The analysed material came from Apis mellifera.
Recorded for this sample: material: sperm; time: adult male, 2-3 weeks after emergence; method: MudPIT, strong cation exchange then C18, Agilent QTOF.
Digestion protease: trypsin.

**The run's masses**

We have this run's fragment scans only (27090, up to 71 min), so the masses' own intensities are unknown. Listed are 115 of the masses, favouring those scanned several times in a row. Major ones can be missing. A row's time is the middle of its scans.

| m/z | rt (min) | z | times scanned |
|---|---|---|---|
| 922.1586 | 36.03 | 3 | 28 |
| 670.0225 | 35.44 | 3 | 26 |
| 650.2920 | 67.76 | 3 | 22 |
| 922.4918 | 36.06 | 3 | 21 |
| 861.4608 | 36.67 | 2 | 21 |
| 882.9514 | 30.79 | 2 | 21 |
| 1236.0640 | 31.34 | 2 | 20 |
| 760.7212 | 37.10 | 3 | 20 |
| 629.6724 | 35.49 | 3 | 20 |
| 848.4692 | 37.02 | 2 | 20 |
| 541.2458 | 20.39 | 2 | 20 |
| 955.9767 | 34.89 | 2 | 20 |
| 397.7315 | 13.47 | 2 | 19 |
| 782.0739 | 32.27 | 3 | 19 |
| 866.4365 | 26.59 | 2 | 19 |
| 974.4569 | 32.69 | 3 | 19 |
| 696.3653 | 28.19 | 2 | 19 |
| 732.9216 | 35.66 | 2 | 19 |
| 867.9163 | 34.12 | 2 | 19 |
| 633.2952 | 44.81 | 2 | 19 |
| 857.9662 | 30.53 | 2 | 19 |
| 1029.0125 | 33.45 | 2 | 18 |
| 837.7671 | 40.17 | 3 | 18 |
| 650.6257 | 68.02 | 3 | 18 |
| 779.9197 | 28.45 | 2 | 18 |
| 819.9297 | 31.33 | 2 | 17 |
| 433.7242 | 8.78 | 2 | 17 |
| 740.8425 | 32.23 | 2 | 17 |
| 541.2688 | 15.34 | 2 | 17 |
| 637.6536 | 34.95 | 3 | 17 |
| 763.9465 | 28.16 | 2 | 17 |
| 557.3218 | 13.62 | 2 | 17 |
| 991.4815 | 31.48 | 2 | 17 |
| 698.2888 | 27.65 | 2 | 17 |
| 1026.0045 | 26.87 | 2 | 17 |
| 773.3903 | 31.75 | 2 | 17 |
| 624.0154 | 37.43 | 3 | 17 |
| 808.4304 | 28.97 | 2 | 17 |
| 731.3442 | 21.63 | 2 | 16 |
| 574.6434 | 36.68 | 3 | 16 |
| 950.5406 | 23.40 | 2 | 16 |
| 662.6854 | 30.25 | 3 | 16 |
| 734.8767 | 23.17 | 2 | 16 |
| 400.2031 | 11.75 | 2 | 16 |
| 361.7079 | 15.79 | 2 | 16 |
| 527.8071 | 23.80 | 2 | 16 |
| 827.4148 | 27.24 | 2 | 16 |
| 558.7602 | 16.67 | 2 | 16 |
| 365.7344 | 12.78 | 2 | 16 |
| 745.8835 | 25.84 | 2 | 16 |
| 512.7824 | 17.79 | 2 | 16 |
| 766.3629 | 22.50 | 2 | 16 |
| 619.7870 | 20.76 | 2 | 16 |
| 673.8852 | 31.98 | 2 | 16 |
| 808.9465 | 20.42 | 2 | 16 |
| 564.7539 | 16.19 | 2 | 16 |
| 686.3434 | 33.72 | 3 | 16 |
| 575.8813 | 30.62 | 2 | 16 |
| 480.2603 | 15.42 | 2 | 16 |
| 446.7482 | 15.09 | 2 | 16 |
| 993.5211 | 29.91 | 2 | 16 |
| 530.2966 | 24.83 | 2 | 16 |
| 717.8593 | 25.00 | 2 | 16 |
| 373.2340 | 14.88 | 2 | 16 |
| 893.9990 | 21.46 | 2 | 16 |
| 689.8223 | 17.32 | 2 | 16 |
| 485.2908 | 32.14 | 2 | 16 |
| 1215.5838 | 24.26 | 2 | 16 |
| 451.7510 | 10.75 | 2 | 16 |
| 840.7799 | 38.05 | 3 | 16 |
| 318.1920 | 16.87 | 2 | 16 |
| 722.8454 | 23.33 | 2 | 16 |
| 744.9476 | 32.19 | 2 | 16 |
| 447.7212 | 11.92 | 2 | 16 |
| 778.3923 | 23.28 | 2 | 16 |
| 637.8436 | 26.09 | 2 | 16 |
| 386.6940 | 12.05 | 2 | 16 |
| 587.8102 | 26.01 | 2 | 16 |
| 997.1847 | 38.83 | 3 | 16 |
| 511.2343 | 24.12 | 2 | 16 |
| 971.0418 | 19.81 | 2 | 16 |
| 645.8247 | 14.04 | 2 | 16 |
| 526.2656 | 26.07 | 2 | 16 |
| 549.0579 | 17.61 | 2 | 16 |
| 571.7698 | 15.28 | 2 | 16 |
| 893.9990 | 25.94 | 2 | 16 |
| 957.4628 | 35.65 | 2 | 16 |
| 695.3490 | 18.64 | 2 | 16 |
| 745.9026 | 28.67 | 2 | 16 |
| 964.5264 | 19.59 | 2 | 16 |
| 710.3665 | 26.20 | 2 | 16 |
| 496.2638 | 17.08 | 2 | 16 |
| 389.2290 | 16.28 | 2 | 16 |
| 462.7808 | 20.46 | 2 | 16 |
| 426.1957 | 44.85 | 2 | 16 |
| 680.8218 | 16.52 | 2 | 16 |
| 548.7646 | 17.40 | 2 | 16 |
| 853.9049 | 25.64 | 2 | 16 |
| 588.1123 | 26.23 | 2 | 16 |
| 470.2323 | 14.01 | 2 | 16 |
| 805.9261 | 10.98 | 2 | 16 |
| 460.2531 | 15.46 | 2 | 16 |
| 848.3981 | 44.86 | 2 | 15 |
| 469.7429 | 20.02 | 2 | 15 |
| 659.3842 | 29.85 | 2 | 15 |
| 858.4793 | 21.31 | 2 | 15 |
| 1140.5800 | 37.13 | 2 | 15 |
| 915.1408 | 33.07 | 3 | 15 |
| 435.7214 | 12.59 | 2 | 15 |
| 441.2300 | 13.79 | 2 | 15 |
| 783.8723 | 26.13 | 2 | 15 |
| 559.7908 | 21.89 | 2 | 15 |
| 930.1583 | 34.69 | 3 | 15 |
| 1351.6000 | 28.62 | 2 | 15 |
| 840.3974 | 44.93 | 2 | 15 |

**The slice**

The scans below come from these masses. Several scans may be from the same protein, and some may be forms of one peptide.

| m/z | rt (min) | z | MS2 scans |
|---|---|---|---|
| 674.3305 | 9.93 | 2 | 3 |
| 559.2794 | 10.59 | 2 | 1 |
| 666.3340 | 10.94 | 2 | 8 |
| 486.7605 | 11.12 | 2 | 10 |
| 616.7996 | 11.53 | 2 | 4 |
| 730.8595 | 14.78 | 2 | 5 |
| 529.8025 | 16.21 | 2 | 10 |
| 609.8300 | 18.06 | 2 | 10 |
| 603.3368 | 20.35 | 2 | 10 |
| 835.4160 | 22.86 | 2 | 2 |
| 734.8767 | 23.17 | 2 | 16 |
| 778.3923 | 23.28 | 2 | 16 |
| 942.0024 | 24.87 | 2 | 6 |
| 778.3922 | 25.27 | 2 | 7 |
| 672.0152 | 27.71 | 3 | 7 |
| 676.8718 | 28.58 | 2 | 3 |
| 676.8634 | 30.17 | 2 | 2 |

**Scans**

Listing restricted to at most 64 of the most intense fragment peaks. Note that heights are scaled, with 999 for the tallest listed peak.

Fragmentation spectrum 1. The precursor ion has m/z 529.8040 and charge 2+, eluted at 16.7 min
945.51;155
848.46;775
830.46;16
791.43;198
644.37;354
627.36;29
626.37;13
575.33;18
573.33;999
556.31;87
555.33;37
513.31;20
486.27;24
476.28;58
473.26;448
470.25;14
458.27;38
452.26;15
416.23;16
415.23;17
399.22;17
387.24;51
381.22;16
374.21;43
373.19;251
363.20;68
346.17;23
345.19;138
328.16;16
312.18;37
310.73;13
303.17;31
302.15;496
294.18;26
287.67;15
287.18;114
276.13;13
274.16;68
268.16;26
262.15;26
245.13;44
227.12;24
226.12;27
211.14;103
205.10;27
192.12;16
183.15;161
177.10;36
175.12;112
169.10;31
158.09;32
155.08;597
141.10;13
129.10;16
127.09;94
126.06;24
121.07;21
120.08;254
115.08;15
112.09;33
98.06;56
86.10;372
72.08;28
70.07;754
Possible sequences:
#1 IPGFAPLTSR: confident
What each peak is:
P immonium	70.07
L/I immonium	86.10
R-NH3 immonium	112.09
F immonium	120.08
internal-PG-CO	127.09
internal-AP-CO	141.10
internal-PG	155.08
y1-NH3+	158.09
internal-AP	169.10
y1+	175.12
internal-GF-CO	177.10
a2+	183.15
internal-GF	205.10
b2+	211.14
y2-NH3+	245.13
y2+	262.15
b3+	268.16
internal-GFA	276.13
y5++	287.18
y5++ 13C	287.67
internal-PGF	302.15
y3-H2O+	345.19
y3-NH3+	346.17
y3+	363.20
internal-PGFA	373.19
a4+	387.24
internal-PLTS	399.22
b4+	415.23
y8-NH3++	416.23
y4-H2O+	458.27
y9++	473.26
y4+	476.28
b5+	486.27
y5-H2O+	555.33
y5-NH3+	556.31
y5+	573.33
y6-H2O+	626.37
y6-NH3+	627.36
y6+	644.37
y7+	791.43
y8-H2O+	830.46
y8+	848.46
y9+	945.51

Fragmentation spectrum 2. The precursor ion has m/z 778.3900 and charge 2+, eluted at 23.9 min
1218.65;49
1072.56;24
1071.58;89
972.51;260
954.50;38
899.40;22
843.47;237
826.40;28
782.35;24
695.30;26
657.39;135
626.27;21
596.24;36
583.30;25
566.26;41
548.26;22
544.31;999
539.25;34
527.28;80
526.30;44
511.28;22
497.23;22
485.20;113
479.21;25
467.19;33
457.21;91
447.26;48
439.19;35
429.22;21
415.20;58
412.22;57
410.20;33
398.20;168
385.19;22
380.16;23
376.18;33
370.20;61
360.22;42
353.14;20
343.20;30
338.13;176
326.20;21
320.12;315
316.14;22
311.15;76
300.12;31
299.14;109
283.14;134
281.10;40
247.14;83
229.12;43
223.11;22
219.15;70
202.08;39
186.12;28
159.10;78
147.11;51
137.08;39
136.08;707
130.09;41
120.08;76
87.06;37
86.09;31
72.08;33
Possible sequences:
#1 SSYFVEWIPSNVK: confident
What each peak is:
V immonium	72.08
L/I immonium	86.09
N immonium	87.06
F immonium	120.08
y1-NH3+	130.09
Y immonium	136.08
y1+	147.11
internal-SN	202.08
internal-FV-CO	219.15
internal-VE	229.12
internal-FV	247.14
internal-PSN	299.14
b3-H2O+	320.12
b3+	338.13
y3-NH3+	343.20
y3+	360.22
internal-FVE	376.18
internal-PSNV	398.20
internal-YFV	410.20
internal-IPSN	412.22
internal-VEW	415.20
internal-EWI	429.22
y4+	447.26
a4+	457.21
b4-H2O+	467.19
b4+	485.20
internal-SYFV	497.23
y5-H2O+	526.30
y5-NH3+	527.28
internal-YFVE	539.25
y5+	544.31
b5-H2O+	566.26
y6+	657.39
b6-H2O+	695.30
y7+	843.47
b7+	899.40
y8-H2O+	954.50
y8+	972.51
y9+	1071.58
y10+	1218.65

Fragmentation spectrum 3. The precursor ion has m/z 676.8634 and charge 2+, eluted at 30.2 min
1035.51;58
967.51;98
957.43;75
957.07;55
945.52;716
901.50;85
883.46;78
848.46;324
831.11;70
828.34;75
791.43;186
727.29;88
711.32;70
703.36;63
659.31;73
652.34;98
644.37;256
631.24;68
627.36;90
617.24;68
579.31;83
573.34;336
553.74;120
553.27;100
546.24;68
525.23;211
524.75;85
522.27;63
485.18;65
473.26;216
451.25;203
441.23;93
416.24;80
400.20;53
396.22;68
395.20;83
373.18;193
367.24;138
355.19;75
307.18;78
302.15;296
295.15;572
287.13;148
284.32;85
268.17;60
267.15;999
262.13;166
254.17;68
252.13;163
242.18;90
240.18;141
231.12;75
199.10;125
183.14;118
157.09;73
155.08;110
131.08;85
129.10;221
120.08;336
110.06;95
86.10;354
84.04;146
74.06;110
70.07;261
Compared with scan 1, the neutral mass is about 294.12 Da heavier. The peaks in common include scan 1's y5+, y6+, y7+, y8+, y9+ and y9++.
Possible sequences:
#1 FFIPGFAPLTSR: probable
What each peak is:
P immonium	70.07
T immonium	74.06
F immonium	120.08
internal-PG	155.08
a2+	267.15
internal-IPG	268.17
b2+	295.15
internal-PGF	302.15
internal-PGFA	373.18
y7++	396.22
y9++	473.26
y5+	573.34
y6-NH3+	627.36
y6+	644.37
y7+	791.43
y8+	848.46
y9+	945.52

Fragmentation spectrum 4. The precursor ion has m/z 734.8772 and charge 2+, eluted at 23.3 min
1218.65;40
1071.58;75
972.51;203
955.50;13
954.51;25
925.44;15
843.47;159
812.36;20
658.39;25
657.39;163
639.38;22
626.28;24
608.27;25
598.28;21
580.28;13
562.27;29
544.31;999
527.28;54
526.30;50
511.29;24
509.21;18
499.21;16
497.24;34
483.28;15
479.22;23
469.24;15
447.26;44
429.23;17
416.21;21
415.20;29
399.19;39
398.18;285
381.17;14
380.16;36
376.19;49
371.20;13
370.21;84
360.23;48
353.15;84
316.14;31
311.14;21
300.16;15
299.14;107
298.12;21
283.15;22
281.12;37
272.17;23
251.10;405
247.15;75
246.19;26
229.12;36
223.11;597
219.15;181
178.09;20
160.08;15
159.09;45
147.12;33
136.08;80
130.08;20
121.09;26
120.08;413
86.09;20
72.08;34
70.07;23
Compared with scan 2, this peptide measures about 87.03 Da lighter. The peaks in common include scan 2's y3+, y4+, y5+, y6+, y7+, y8+, y9+ and y10+. Shifted by that mass: scan 2's b3+ to 251.10 (b2+ here), b7+ to 812.36 (b6+ here).
Possible sequences:
#1 SYFVEWIPSNVK: confident
What each peak is:
P immonium	70.07
V immonium	72.08
F immonium	120.08
Y immonium	136.08
y1+	147.12
W immonium	159.09
internal-FV-CO	219.15
a2+	223.11
internal-VE	229.12
y2+	246.19
internal-FV	247.15
b2+	251.10
internal-PSN-H2O	281.12
internal-YF-CO	283.15
internal-PSN	299.14
internal-YF	311.14
y3+	360.23
internal-FVE	376.19
b3-H2O+	380.16
b3-H2O+ 13C	381.17
internal-VEW	415.20
y4+	447.26
a4+	469.24
b4-H2O+	479.22
b4+	497.24
y5-H2O+	526.30
y5-NH3+	527.28
y5+	544.31
internal-FVEW	562.27
a5+	598.28
b5-H2O+	608.27
b5+	626.28
y6-H2O+	639.38
y6+	657.39
y6+ 13C	658.39
b6+	812.36
y7+	843.47
b7+	925.44
y8-H2O+	954.51
y8-NH3+	955.50
y8+	972.51
y9+	1071.58
y10+	1218.65

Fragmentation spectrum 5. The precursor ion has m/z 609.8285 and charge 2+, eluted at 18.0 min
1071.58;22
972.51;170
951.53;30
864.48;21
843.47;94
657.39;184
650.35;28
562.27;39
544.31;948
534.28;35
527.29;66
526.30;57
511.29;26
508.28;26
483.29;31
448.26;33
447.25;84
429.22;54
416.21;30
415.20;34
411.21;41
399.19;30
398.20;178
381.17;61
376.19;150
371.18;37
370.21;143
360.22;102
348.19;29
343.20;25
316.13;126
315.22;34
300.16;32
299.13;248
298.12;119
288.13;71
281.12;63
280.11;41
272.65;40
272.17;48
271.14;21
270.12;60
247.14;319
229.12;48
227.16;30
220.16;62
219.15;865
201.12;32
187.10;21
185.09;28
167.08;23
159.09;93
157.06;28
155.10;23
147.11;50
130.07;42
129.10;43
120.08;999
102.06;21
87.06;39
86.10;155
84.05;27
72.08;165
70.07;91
Compared with scan 4, this peptide measures about 250.10 Da lighter. Shared peaks include scan 4's y1+, y3+, y4+, y5+, y6+, y7+, y8+ and y9+. Moved by the same mass: scan 4's b4+ to 247.14 (b2+ here), b5+ to 376.19 (b3+ here), b6+ to 562.27 (b4+ here).
Possible sequences:
#1 FVEWIPSNVK: confident
What each peak is:
P immonium	70.07
V immonium	72.08
L/I immonium	86.10
N immonium	87.06
E immonium	102.06
F immonium	120.08
y1-H2O+	129.10
y1+	147.11
W immonium	159.09
internal-PS-H2O	167.08
internal-PS	185.09
internal-VE-CO	201.12
a2+	219.15
internal-VE	229.12
b2+	247.14
y5++	272.65
internal-PSN-H2O	281.12
internal-EW-CO	288.13
internal-EW-H2O	298.12
internal-PSN	299.13
internal-EW	316.13
y3-NH3+	343.20
a3+	348.19
y3+	360.22
b3+	376.19
internal-PSNV	398.20
internal-VEW	415.20
internal-EWI	429.22
y4+	447.25
y4+ 13C	448.26
y5-H2O+	526.30
y5-NH3+	527.29
a4+	534.28
y5+	544.31
b4+	562.27
y6+	657.39
y7+	843.47
y8+	972.51
y9+	1071.58

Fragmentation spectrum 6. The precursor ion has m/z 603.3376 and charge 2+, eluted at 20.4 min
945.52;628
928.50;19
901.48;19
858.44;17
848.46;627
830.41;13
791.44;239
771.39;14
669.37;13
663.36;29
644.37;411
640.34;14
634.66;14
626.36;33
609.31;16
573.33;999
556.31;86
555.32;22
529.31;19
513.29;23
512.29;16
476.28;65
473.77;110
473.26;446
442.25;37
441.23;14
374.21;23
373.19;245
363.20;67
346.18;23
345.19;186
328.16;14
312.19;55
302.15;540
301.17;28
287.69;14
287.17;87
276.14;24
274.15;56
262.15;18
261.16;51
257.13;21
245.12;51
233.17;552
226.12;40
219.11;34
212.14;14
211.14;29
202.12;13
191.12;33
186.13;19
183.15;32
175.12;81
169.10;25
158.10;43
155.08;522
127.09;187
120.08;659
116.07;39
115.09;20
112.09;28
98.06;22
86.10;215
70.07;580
Relative to scan 3, the neutral mass is about 147.05 Da lighter. Shared peaks include scan 3's y5+, y6+, y7+, y8+, y9+ and y9++.
Possible sequences:
#1 FIPGFAPLTSR: confident
What each peak is:
P immonium	70.07
L/I immonium	86.10
R-NH3 immonium	112.09
F immonium	120.08
internal-PG-CO	127.09
internal-PG	155.08
y1-NH3+	158.10
internal-AP	169.10
y1+	175.12
internal-IP-CO	183.15
internal-FA-CO	191.12
internal-IP	211.14
internal-FA	219.11
a2+	233.17
y2-NH3+	245.12
b2+	261.16
y2+	262.15
internal-GFA	276.14
y5++	287.17
internal-PGF	302.15
internal-PLT	312.19
y3-H2O+	345.19
y3-NH3+	346.18
y3+	363.20
internal-PGFA	373.19
y9++	473.26
y4+	476.28
y5-H2O+	555.32
y5-NH3+	556.31
y5+	573.33
y6-H2O+	626.36
y6+	644.37
y7+	791.44
y8+	848.46
y9-NH3+	928.50
y9+	945.52

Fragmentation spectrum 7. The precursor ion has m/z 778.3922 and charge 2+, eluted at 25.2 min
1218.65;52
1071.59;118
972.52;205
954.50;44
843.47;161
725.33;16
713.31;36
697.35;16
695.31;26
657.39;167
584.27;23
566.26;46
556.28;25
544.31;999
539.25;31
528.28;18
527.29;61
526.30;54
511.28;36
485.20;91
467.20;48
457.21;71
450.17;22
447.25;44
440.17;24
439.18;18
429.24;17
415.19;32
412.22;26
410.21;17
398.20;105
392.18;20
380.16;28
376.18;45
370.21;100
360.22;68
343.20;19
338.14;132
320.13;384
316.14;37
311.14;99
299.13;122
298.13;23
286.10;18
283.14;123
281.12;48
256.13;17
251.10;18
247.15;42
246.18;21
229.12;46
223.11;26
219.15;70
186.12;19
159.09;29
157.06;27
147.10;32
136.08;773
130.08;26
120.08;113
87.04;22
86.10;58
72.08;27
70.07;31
The same precursor as scan 2. Recurring here: scan 2's y3+, y4+, y5+, y6+, y7+, y8+, y9+ and y10+.
Possible sequences:
#1 SSYFVEWIPSNVK: confident
What each peak is:
P immonium	70.07
V immonium	72.08
L/I immonium	86.10
F immonium	120.08
Y immonium	136.08
W immonium	159.09
internal-FV-CO	219.15
internal-VE	229.12
y2+	246.18
internal-FV	247.15
internal-SY	251.10
internal-PSN-H2O	281.12
internal-YF-CO	283.14
internal-PSN	299.13
internal-YF	311.14
b3-H2O+	320.13
b3+	338.14
y3-NH3+	343.20
y3+	360.22
internal-FVE	376.18
internal-PSNV	398.20
internal-YFV	410.21
internal-IPSN	412.22
internal-VEW	415.19
y4-H2O+	429.24
y4+	447.25
a4+	457.21
b4-H2O+	467.20
b4+	485.20
y5-H2O+	526.30
y5-NH3+	527.29
internal-VEWI	528.28
internal-YFVE	539.25
y5+	544.31
a5+	556.28
b5-H2O+	566.26
b5+	584.27
y6+	657.39
b6-H2O+	695.31
b6+	713.31
y7+	843.47
y8-H2O+	954.50
y8+	972.52
y9+	1071.59
y10+	1218.65

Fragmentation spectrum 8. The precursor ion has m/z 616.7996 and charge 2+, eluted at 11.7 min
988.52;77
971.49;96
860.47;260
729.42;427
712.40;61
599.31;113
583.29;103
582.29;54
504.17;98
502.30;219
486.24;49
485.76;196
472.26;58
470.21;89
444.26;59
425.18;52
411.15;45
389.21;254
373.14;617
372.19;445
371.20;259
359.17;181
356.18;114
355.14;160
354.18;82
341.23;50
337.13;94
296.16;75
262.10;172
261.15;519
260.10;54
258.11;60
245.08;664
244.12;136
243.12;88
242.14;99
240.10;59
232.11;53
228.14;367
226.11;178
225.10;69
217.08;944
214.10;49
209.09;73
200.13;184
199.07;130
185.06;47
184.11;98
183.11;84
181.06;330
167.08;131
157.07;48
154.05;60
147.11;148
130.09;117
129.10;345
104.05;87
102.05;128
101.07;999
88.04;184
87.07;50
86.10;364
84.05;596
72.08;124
Possible sequences:
#1 DEQMLNIQNK: confident
What each peak is:
L/I immonium	86.10
Q immonium	101.07
M immonium	104.05
y1-H2O+	129.10
y1-NH3+	130.09
y1+	147.11
a2+	217.08
internal-LN	228.14
internal-QM-CO	232.11
internal-EQ-H2O	240.10
y2-NH3+	244.12
b2+	245.08
internal-EQ	258.11
internal-QM	260.10
y2+	261.15
internal-MLN	359.17
y3-H2O+	371.20
y3-NH3+	372.19
b3+	373.14
y3+	389.21
internal-MLNI	472.26
y8-NH3++	486.24
y4+	502.30
b4+	504.17
y5-NH3+	599.31
y6-NH3+	712.40
y6+	729.42
y7+	860.47
y8-NH3+	971.49
y8+	988.52

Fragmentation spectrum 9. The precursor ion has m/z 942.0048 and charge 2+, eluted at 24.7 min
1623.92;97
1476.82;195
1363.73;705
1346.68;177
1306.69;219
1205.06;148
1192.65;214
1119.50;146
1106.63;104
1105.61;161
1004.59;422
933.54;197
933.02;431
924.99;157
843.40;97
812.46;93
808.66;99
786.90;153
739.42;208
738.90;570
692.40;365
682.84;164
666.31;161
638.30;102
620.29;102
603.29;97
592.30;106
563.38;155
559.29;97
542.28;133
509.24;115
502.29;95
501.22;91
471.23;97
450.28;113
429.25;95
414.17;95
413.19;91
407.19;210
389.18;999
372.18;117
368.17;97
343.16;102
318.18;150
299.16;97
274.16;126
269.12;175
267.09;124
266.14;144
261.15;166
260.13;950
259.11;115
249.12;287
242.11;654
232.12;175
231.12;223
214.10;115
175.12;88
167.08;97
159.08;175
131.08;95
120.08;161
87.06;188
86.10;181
Possible sequences:
#1 SATFIGNSTAIQELFKR: confident
What each peak is:
L/I immonium	86.10
N immonium	87.06
F immonium	120.08
a2+	131.08
b2+	159.08
y1+	175.12
internal-TF-H2O	231.12
a3+	232.12
b3-H2O+	242.11
internal-TF	249.12
b3+	260.13
internal-FI	261.15
internal-FIG	318.18
b4-H2O+	389.18
b4+	407.19
y3+	450.28
b6-H2O+	559.29
y4+	563.38
y5+	692.40
y13++	738.90
y14++	812.46
p-H2O++	933.02
y7+	933.54
y8+	1004.59
y9+	1105.61
y10+	1192.65
y11+	1306.69
y12-NH3+	1346.68
y12+	1363.73
y13+	1476.82
y14+	1623.92

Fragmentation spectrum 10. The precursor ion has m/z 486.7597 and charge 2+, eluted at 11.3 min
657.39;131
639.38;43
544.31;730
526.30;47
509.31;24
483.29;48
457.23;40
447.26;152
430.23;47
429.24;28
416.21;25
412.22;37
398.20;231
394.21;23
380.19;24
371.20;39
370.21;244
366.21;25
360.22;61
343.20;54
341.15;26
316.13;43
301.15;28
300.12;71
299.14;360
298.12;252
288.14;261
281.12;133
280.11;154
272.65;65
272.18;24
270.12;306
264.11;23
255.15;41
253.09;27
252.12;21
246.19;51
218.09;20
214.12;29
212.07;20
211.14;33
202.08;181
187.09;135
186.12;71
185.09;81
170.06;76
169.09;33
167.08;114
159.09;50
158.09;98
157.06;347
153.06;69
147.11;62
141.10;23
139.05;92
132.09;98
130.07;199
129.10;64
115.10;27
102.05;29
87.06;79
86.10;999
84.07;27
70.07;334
Against scan 5, the neutral mass is about 246.14 Da lighter. Recurring here: that scan's y1+, y3+, y4+, y5+, y5++ and y6+. Shifted by that mass: that scan's b4+ to 316.13 (b2+ here).
Possible sequences:
#1 EWIPSNVK: confident
What each peak is:
P immonium	70.07
L/I immonium	86.10
N immonium	87.06
a1+	102.05
y1-H2O+	129.10
y1+	147.11
W immonium	159.09
internal-PS-H2O	167.08
internal-PS	185.09
internal-NV-CO	186.12
internal-SN	202.08
internal-IP	211.14
internal-NV	214.12
y5++	272.65
internal-PSN-H2O	281.12
a2+	288.14
b2-H2O+	298.12
internal-PSN	299.14
internal-SNV	301.15
b2+	316.13
y3-NH3+	343.20
y3+	360.22
internal-PSNV	398.20
internal-IPSN	412.22
y4-H2O+	429.24
y4-NH3+	430.23
y4+	447.26
y5-H2O+	526.30
y5+	544.31
y6-H2O+	639.38
y6+	657.39

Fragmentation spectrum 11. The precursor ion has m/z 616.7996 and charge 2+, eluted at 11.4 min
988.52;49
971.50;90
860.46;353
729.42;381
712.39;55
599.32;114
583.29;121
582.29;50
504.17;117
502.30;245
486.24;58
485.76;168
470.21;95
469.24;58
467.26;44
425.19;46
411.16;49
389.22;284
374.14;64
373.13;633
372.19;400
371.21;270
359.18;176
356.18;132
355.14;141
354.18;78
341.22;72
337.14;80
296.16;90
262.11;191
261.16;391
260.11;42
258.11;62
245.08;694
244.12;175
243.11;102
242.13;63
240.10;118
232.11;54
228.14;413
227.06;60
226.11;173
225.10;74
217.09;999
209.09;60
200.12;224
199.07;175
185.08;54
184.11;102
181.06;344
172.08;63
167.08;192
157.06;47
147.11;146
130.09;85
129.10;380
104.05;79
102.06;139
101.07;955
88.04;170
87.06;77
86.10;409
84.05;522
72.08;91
The same precursor as scan 8 and at about the same time. The peaks in common include scan 8's b4+, y1+, y2+, y3+, y4+, y6+, y7+ and y8+.
Possible sequences:
#1 DEQMLNIQNK: confident
What each peak is:
a1+	88.04
Q immonium	101.07
M immonium	104.05
y1-H2O+	129.10
y1-NH3+	130.09
y1+	147.11
a2+	217.09
internal-LN	228.14
internal-QM-CO	232.11
internal-EQ-H2O	240.10
internal-QN	243.11
b2+	245.08
internal-EQ	258.11
internal-QM	260.11
y2+	261.16
internal-LNI	341.22
internal-MLN	359.18
y3-H2O+	371.21
y3-NH3+	372.19
b3+	373.13
b3+ 13C	374.14
y3+	389.22
y8-NH3++	486.24
y4+	502.30
b4+	504.17
y5-NH3+	599.32
y6-NH3+	712.39
y6+	729.42
y7+	860.46
y8-NH3+	971.50
y8+	988.52

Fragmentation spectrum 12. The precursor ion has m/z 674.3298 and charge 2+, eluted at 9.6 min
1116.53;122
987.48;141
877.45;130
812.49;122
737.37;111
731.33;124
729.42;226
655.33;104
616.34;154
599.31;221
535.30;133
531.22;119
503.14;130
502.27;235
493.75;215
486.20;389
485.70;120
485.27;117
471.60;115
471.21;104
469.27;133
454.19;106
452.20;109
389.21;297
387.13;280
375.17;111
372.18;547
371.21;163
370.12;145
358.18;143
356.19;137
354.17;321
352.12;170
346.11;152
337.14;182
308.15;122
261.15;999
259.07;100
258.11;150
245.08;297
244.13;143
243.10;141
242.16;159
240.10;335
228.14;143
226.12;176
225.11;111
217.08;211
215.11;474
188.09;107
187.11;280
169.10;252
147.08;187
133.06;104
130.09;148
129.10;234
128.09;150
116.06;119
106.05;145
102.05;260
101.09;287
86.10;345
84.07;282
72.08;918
Compared with scan 8, this peptide measures about 115.06 Da heavier. The peaks in common include scan 8's y2+, y3+ and y6+.
Possible sequences:
#1 VDEQM(ox)LNIQNK: confident
What each peak is:
V immonium	72.08
L/I immonium	86.10
E immonium	102.05
y1-H2O+	129.10
y1-NH3+	130.09
a2+	187.11
b2+	215.11
y2-NH3+	244.13
y2+	261.15
internal-NIQ	356.19
y3-NH3+	372.18
internal-M(ox)LN	375.17
y3+	389.21
b4-H2O+	454.19
internal-LNIQ	469.27
y4-NH3+	485.27
y5-NH3+	599.31
y5+	616.34
y6+	729.42
y8-NH3+	987.48
y9-NH3+	1116.53

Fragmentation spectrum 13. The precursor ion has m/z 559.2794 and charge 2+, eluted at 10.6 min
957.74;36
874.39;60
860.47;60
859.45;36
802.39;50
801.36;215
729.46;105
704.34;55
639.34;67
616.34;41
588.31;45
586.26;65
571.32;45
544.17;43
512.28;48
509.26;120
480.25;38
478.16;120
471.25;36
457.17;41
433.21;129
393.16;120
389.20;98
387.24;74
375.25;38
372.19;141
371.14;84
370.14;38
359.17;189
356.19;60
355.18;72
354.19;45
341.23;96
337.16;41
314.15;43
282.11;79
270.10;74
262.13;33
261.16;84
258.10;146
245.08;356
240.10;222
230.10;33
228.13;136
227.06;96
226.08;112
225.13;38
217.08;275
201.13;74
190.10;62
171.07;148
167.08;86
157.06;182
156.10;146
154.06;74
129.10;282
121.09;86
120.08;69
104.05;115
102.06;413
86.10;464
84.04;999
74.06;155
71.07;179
Compared with scan 12, this peptide measures about 230.10 Da lighter. Shared peaks include that scan's y2+, y3+ and y5+.
Possible sequences:
#1 EQMLNIQNK: likely
What each peak is:
E-H2O immonium	84.04
L/I immonium	86.10
a1+	102.06
b2-H2O+	240.10
b2+	258.10
y2+	261.16
internal-NIQ	356.19
b3-H2O+	371.14
y3-NH3+	372.19
y3+	389.20
y5+	616.34
y7+	860.47

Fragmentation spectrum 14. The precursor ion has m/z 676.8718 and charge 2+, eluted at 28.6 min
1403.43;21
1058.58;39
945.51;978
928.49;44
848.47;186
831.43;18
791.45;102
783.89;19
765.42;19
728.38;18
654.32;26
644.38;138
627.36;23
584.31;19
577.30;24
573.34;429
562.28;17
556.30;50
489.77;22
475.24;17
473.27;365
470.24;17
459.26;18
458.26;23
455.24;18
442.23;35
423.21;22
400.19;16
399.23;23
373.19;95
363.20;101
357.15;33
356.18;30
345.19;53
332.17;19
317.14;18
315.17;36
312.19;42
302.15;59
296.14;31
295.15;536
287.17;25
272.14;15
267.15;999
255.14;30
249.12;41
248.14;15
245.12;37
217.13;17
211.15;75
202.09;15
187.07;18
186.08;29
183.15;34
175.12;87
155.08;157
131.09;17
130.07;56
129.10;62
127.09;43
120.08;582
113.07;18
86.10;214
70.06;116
Same precursor as scan 3, but 2 min earlier. Recurring here: scan 3's b2+, y5+, y6+, y8+, y9+ and y9++.
Possible sequences:
#1 FFIPGFAPLTSR: confident
What each peak is:
F immonium	120.08
internal-PG-CO	127.09
internal-PG	155.08
y1+	175.12
internal-IP-CO	183.15
internal-IP	211.15
y2-NH3+	245.12
a2+	267.15
b2+	295.15
b2+ 13C	296.14
internal-PGF	302.15
internal-PLT	312.19
y3-H2O+	345.19
y3+	363.20
internal-PGFA	373.19
internal-PLTS	399.23
y4-H2O+	458.26
y4-NH3+	459.26
internal-PGFAP	470.24
y9++	473.27
y5-NH3+	556.30
b5+	562.28
y5+	573.34
y6-NH3+	627.36
y6+	644.38
y7+	791.45
y8-NH3+	831.43
y8+	848.47
y9-NH3+	928.49
y9+	945.51
y10+	1058.58

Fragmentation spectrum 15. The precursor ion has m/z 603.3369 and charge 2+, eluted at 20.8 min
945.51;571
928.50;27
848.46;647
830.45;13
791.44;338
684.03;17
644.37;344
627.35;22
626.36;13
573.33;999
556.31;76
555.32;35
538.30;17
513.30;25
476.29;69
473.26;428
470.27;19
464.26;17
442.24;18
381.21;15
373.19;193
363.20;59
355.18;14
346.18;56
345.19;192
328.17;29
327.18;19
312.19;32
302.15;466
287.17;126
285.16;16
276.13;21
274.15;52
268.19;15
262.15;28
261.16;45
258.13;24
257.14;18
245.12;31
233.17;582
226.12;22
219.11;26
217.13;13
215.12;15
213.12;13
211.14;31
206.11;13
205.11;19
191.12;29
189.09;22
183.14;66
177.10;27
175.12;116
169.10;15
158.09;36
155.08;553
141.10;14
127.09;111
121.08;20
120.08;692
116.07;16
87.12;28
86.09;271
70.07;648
Same precursor as scan 6 and at about the same time. The peaks in common include that scan's y4+, y5+, y5++, y6+, y7+, y8+, y9+ and y9++.
Possible sequences:
#1 FIPGFAPLTSR: confident
What each peak is:
P immonium	70.07
L/I immonium	86.09
F immonium	120.08
internal-PG-CO	127.09
internal-PG	155.08
y1-NH3+	158.09
y1+	175.12
internal-TS	189.09
internal-FA-CO	191.12
internal-IP	211.14
internal-FA	219.11
a2+	233.17
y2-NH3+	245.12
b2+	261.16
y2+	262.15
internal-GFA	276.13
y5++	287.17
internal-PGF	302.15
internal-PLT	312.19
y3-H2O+	345.19
y3+	363.20
internal-PGFA	373.19
y9-H2O++	464.26
y9++	473.26
y4+	476.29
y5-H2O+	555.32
y5-NH3+	556.31
y5+	573.33
y6-H2O+	626.36
y6-NH3+	627.35
y6+	644.37
y7+	791.44
y8-H2O+	830.45
y8+	848.46
y9-NH3+	928.50
y9+	945.51

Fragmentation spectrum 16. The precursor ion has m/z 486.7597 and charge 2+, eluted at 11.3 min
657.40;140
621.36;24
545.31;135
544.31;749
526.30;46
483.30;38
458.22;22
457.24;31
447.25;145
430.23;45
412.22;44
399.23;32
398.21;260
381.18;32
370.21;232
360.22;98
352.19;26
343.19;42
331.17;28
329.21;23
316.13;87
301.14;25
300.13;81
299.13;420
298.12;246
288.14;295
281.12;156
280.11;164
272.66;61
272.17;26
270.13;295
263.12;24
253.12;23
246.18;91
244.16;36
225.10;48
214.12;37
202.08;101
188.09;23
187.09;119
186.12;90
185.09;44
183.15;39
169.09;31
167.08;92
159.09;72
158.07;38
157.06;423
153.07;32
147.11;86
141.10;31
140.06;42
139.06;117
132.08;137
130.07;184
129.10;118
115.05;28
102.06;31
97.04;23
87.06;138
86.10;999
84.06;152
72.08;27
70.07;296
Same precursor as scan 10 and at about the same time. The peaks in common include scan 10's b2+, y1+, y3+, y4+, y5+, y5++ and y6+.
Possible sequences:
#1 EWIPSNVK: confident
What each peak is:
P immonium	70.07
V immonium	72.08
L/I immonium	86.10
a1+	102.06
y1-H2O+	129.10
y1+	147.11
W immonium	159.09
internal-PS-H2O	167.08
internal-PS	185.09
internal-NV-CO	186.12
internal-SN	202.08
internal-NV	214.12
y2+	246.18
y5++	272.66
internal-PSN-H2O	281.12
a2+	288.14
b2-H2O+	298.12
internal-PSN	299.13
internal-PSN 13C	300.13
b2+	316.13
y6++	329.21
y3-NH3+	343.19
y3+	360.22
internal-PSNV	398.21
internal-IPSN	412.22
y4-NH3+	430.23
y4+	447.25
y5-H2O+	526.30
y5+	544.31
y5+ 13C	545.31
y6+	657.40

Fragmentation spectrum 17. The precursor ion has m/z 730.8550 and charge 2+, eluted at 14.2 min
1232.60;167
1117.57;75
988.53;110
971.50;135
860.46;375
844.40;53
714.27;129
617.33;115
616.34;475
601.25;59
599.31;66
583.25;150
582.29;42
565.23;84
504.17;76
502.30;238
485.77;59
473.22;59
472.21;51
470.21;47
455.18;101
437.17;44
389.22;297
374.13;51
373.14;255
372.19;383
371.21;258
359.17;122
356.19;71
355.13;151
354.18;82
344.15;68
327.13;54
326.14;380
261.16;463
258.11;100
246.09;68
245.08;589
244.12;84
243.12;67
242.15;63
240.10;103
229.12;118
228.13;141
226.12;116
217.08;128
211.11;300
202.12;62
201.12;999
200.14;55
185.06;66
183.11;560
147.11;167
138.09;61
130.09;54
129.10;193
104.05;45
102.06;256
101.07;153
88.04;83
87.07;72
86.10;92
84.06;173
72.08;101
Compared with scan 8, the neutral mass is about 228.11 Da heavier. The peaks in common include scan 8's y1+, y2+, y3+, y4+, y7+ and y8+. Moved by the same mass: that scan's b3+ to 601.25 (b5+ here).
Possible sequences:
#1 EVDEQMLNIQNK: confident
What each peak is:
V immonium	72.08
L/I immonium	86.10
D immonium	88.04
Q immonium	101.07
a1+	102.06
M immonium	104.05
y1-H2O+	129.10
y1-NH3+	130.09
y1+	147.11
internal-LN-CO	200.14
a2+	201.12
b2-H2O+	211.11
internal-DE-CO	217.08
internal-LN	228.13
b2+	229.12
internal-EQ-H2O	240.10
internal-IQ	242.15
internal-DE	245.08
internal-DE 13C	246.09
internal-EQ	258.11
y2+	261.16
b3-H2O+	326.14
b3+	344.15
internal-DEQ-H2O	355.13
internal-NIQ	356.19
internal-MLN	359.17
y3-H2O+	371.21
y3-NH3+	372.19
internal-DEQ	373.14
y3+	389.22
b4-H2O+	455.18
y4+	502.30
internal-DEQM	504.17
b5-H2O+	583.25
y5-NH3+	599.31
b5+	601.25
y5+	616.34
b6-H2O+	714.27
y7+	860.46
y8-NH3+	971.50
y8+	988.53
y9+	1117.57
y10+	1232.60

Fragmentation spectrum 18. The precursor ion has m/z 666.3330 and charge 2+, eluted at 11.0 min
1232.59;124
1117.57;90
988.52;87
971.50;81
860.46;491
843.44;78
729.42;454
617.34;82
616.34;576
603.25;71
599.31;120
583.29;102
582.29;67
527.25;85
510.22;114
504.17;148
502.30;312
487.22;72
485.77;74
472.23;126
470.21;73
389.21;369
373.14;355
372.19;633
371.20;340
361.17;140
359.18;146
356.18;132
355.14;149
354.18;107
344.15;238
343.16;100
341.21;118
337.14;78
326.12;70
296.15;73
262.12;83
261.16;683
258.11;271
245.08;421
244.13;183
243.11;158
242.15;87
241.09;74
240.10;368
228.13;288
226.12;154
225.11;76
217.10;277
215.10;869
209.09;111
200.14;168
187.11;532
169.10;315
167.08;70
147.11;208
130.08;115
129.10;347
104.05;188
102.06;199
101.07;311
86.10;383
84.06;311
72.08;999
Relative to scan 12, this peptide measures about 15.99 Da lighter. Shared peaks include that scan's b2+, y2+, y3+, y5+ and y6+.
Possible sequences:
#1 VDEQMLNIQNK: confident
What each peak is:
V immonium	72.08
Q immonium	101.07
E immonium	102.06
M immonium	104.05
y1-NH3+	130.08
a2+	187.11
internal-LN-CO	200.14
b2+	215.10
internal-LN	228.13
internal-EQ-H2O	240.10
internal-IQ	242.15
internal-QN	243.11
y2-NH3+	244.13
internal-DE	245.08
internal-EQ	258.11
y2+	261.16
b3+	344.15
internal-MLN	359.18
y3-NH3+	372.19
internal-DEQ	373.14
y3+	389.21
y4+	502.30
internal-DEQM	504.17
y5-NH3+	599.31
b5+	603.25
y5+	616.34
y5+ 13C	617.34
y6+	729.42
y7-NH3+	843.44
y7+	860.46
y8-NH3+	971.50
y8+	988.52
y9+	1117.57
y10+	1232.59

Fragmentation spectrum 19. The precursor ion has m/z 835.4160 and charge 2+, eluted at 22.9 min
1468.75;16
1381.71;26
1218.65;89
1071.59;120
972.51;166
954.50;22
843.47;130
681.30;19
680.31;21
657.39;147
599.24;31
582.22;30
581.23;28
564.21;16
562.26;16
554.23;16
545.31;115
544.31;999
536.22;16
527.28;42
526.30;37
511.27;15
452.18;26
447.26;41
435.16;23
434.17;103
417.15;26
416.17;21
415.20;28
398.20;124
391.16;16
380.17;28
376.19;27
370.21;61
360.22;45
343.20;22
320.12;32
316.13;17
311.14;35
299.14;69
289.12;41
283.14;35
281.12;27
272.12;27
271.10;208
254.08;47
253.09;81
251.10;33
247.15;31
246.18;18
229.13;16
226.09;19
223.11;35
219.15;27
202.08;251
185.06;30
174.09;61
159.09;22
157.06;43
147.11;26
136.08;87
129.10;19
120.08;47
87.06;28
Compared with scan 7, the neutral mass is about 114.05 Da heavier. Shared peaks include scan 7's y3+, y4+, y5+, y6+, y7+, y8+, y9+ and y10+. Shifted by that mass: that scan's b3+ to 452.18 (b4+ here), b4+ to 599.24 (b5+ here).
Possible sequences:
#1 NSSYFVEWIPSNVK: confident
What each peak is:
a1+	87.06
F immonium	120.08
y1-H2O+	129.10
Y immonium	136.08
W immonium	159.09
a2+	174.09
b2+	202.08
internal-FV-CO	219.15
internal-SY-CO	223.11
y2+	246.18
internal-FV	247.15
internal-SY	251.10
b3-H2O+	271.10
internal-PSN-H2O	281.12
internal-YF-CO	283.14
b3+	289.12
internal-PSN	299.14
internal-YF	311.14
internal-EW	316.13
y3-NH3+	343.20
y3+	360.22
internal-FVE	376.19
internal-PSNV	398.20
internal-VEW	415.20
b4-H2O+	434.17
y4+	447.26
b4+	452.18
y5-H2O+	526.30
y5-NH3+	527.28
y5+	544.31
y5+ 13C	545.31
internal-FVEW	562.26
b5-H2O+	581.23
b5-NH3+	582.22
b5+	599.24
y6+	657.39
b6-H2O+	680.31
y7+	843.47
y8-H2O+	954.50
y8+	972.51
y9+	1071.59
y10+	1218.65
y11+	1381.71
y12+	1468.75

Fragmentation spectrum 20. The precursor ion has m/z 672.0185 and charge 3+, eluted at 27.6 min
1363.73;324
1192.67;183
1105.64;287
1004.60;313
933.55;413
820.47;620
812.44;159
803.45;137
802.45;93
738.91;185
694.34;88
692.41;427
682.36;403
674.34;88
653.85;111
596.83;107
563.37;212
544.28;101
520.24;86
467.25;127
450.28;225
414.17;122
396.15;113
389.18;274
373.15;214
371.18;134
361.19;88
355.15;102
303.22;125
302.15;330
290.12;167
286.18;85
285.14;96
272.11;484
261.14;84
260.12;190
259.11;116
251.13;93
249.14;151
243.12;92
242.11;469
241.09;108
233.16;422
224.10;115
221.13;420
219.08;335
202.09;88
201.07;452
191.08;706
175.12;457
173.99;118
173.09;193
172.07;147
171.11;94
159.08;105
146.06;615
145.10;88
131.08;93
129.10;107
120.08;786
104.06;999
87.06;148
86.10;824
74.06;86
Compared with scan 9, the neutral mass is about 131.04 Da heavier. The peaks in common include that scan's y4+, y5+, y7+, y8+, y10+, y12+, y13++ and y14++. Shifted by that mass: that scan's b2+ to 290.12 (b3+ here).
Possible sequences:
#1 MSATFIGNSTAIQELFKR: confident
What each peak is:
T immonium	74.06
L/I immonium	86.10
M immonium	104.06
F immonium	120.08
internal-SA-CO	131.08
internal-SA	159.08
internal-IG	171.11
internal-GN	172.07
y1+	175.12
a2+	191.08
b2-H2O+	201.07
b2+	219.08
internal-GNS-H2O	241.09
internal-SAT-H2O	242.11
internal-GNS	259.11
internal-SAT	260.12
b3-H2O+	272.11
y2-NH3+	286.18
b3+	290.12
y2+	303.22
b4-H2O+	373.15
y3+	450.28
y4+	563.37
y10++	596.83
y11++	653.85
y12++	682.36
y5+	692.41
y13++	738.91
y6-H2O+	802.45
y6-NH3+	803.45
y14++	812.44
y6+	820.47
y7+	933.55
y8+	1004.60
y9+	1105.64
y10+	1192.67
y12+	1363.73

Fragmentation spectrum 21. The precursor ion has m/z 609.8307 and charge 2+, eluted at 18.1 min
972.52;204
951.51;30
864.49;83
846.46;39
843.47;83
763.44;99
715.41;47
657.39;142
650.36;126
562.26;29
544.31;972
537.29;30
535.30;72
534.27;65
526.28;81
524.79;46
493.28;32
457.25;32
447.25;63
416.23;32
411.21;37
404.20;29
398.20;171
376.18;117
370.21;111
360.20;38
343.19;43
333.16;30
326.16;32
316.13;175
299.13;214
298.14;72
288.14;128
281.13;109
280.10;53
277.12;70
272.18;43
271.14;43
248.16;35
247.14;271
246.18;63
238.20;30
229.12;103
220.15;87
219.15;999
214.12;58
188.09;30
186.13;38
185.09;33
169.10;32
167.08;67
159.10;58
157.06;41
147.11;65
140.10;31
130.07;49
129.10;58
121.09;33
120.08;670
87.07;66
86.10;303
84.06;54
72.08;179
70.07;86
Same precursor as scan 5 and at about the same time. The peaks in common include scan 5's b2+, b3+, y1+, y4+, y5+, y6+, y7+ and y8+.
Possible sequences:
#1 FVEWIPSNVK: confident
What each peak is:
P immonium	70.07
V immonium	72.08
L/I immonium	86.10
F immonium	120.08
y1+	147.11
internal-PS-H2O	167.08
internal-PS	185.09
internal-NV-CO	186.13
internal-NV	214.12
a2+	219.15
internal-VE	229.12
y2+	246.18
b2+	247.14
internal-EW-CO	288.14
internal-PSN	299.13
internal-EW	316.13
y3-NH3+	343.19
b3+	376.18
internal-PSNV	398.20
y4+	447.25
y5-H2O+	526.28
a4+	534.27
y5+	544.31
b4+	562.26
y6+	657.39
y7+	843.47
y8+	972.52

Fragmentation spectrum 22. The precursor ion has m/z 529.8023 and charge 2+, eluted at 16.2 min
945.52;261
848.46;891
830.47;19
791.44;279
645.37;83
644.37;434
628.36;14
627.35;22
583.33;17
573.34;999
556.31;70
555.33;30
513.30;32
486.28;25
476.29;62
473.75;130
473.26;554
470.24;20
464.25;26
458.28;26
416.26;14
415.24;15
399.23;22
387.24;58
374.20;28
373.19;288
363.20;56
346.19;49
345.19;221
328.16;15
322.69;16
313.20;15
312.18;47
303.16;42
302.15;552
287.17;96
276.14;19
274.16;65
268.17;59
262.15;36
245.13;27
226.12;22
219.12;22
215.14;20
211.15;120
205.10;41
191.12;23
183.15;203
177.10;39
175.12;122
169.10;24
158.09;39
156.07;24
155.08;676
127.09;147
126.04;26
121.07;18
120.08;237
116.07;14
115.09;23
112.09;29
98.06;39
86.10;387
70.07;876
The same precursor as scan 1 and at about the same time. Shared peaks include that scan's y4+, y5+, y5++, y6+, y7+, y8+, y9+ and y9++.
Possible sequences:
#1 IPGFAPLTSR: confident
What each peak is:
P immonium	70.07
L/I immonium	86.10
R-NH3 immonium	112.09
F immonium	120.08
internal-PG-CO	127.09
internal-PG	155.08
y1-NH3+	158.09
internal-AP	169.10
y1+	175.12
internal-GF-CO	177.10
a2+	183.15
internal-FA-CO	191.12
internal-GF	205.10
b2+	211.15
internal-LT	215.14
internal-FA	219.12
y2-NH3+	245.13
y2+	262.15
b3+	268.17
internal-GFA	276.14
y5++	287.17
internal-PGF	302.15
internal-PGF 13C	303.16
y6++	322.69
y3-H2O+	345.19
y3+	363.20
internal-PGFA	373.19
internal-PGFA 13C	374.20
a4+	387.24
internal-PLTS	399.23
b4+	415.24
y4-H2O+	458.28
y9-H2O++	464.25
internal-PGFAP	470.24
y9++	473.26
y4+	476.29
b5+	486.28
y5-H2O+	555.33
y5-NH3+	556.31
y5+	573.34
b6+	583.33
y6-NH3+	627.35
y6-NH3+ 13C	628.36
y6+	644.37
y6+ 13C	645.37
y7+	791.44
y8-H2O+	830.47
y8+	848.46
y9+	945.52

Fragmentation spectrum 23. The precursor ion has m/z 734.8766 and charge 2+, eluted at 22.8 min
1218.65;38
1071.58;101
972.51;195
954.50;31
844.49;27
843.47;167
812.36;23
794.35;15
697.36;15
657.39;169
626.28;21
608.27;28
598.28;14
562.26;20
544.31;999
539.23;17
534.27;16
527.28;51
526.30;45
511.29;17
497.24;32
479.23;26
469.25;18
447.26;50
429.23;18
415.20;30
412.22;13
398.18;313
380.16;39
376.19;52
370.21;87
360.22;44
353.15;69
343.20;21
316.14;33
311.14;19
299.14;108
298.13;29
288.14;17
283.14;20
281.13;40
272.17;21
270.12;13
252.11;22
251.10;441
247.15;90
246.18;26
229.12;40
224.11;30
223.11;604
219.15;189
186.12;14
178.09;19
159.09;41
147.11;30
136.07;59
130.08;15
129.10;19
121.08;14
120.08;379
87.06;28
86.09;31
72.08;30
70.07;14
Same precursor as scan 4 and at about the same time. The peaks in common include scan 4's y3+, y4+, y5+, y6+, y7+, y8+, y9+ and y10+.
Possible sequences:
#1 SYFVEWIPSNVK: confident
What each peak is:
L/I immonium	86.09
N immonium	87.06
F immonium	120.08
y1-H2O+	129.10
Y immonium	136.07
y1+	147.11
W immonium	159.09
internal-FV-CO	219.15
a2+	223.11
a2+ 13C	224.11
internal-VE	229.12
y2+	246.18
internal-FV	247.15
b2+	251.10
internal-PSN-H2O	281.13
internal-YF-CO	283.14
internal-PSN	299.14
internal-YF	311.14
y3-NH3+	343.20
y3+	360.22
internal-FVE	376.19
b3-H2O+	380.16
internal-IPSN	412.22
internal-VEW	415.20
y4+	447.26
a4+	469.25
b4-H2O+	479.23
b4+	497.24
y5-H2O+	526.30
y5-NH3+	527.28
y5+	544.31
a5+	598.28
b5-H2O+	608.27
b5+	626.28
y6+	657.39
b6-H2O+	794.35
b6+	812.36
y7+	843.47
y7+ 13C	844.49
y8-H2O+	954.50
y8+	972.51
y9+	1071.58
y10+	1218.65

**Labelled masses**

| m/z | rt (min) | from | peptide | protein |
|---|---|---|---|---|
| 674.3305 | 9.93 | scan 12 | VDEQM(ox)LNIQNK | Tubulin beta chain (A0A7M7MTG4) |
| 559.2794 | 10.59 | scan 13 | EQMLNIQNK (uncertain) | Tubulin beta chain (A0A7M7MTG4), if the peptide is right |
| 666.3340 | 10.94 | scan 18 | VDEQMLNIQNK | Tubulin beta chain (A0A7M7MTG4) |
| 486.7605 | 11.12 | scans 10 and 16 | EWIPSNVK | Tubulin beta chain (A0A7M7MTG4) |
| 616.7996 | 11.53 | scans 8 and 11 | DEQMLNIQNK | Tubulin beta chain (A0A7M7MTG4) |
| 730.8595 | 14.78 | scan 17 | EVDEQMLNIQNK | Tubulin beta chain (A0A7M7MTG4) |
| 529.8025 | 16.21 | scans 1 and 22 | IPGFAPLTSR | Tubulin beta chain (A0A7M7MTG4) |
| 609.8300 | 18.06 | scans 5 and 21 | FVEWIPSNVK | Tubulin beta chain (A0A7M7MTG4) |
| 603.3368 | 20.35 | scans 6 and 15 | FIPGFAPLTSR | Tubulin beta chain (A0A7M7MTG4) |
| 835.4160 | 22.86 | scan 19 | NSSYFVEWIPSNVK | Tubulin beta chain (A0A7M7MTG4) |
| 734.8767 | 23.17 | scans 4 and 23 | SYFVEWIPSNVK | Tubulin beta chain (A0A7M7MTG4) |
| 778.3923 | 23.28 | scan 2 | SSYFVEWIPSNVK | Tubulin beta chain (A0A7M7MTG4) |
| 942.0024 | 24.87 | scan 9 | SATFIGNSTAIQELFKR | Tubulin beta chain (A0A7M7MTG4) |
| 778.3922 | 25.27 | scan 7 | SSYFVEWIPSNVK | Tubulin beta chain (A0A7M7MTG4) |
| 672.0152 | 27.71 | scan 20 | MSATFIGNSTAIQELFKR | Tubulin beta chain (A0A7M7MTG4) |
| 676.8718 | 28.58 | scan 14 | FFIPGFAPLTSR | Tubulin beta chain (A0A7M7MTG4) |
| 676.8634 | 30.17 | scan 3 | FFIPGFAPLTSR | Tubulin beta chain (A0A7M7MTG4) |

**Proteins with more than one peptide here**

- Scans 1, 2, 3, 4, 5, 6, 7, 8, 9, 10, 11, 12, 14, 15, 16, 17, 18, 19, 20, 21, 22 and 23: 13 peptides of Tubulin beta chain (LOC410559, A0A7M7MTG4). These scans cover residues 287-298, 347-372 and 385-402 of its 469 residues. Scan 13 may belong here too.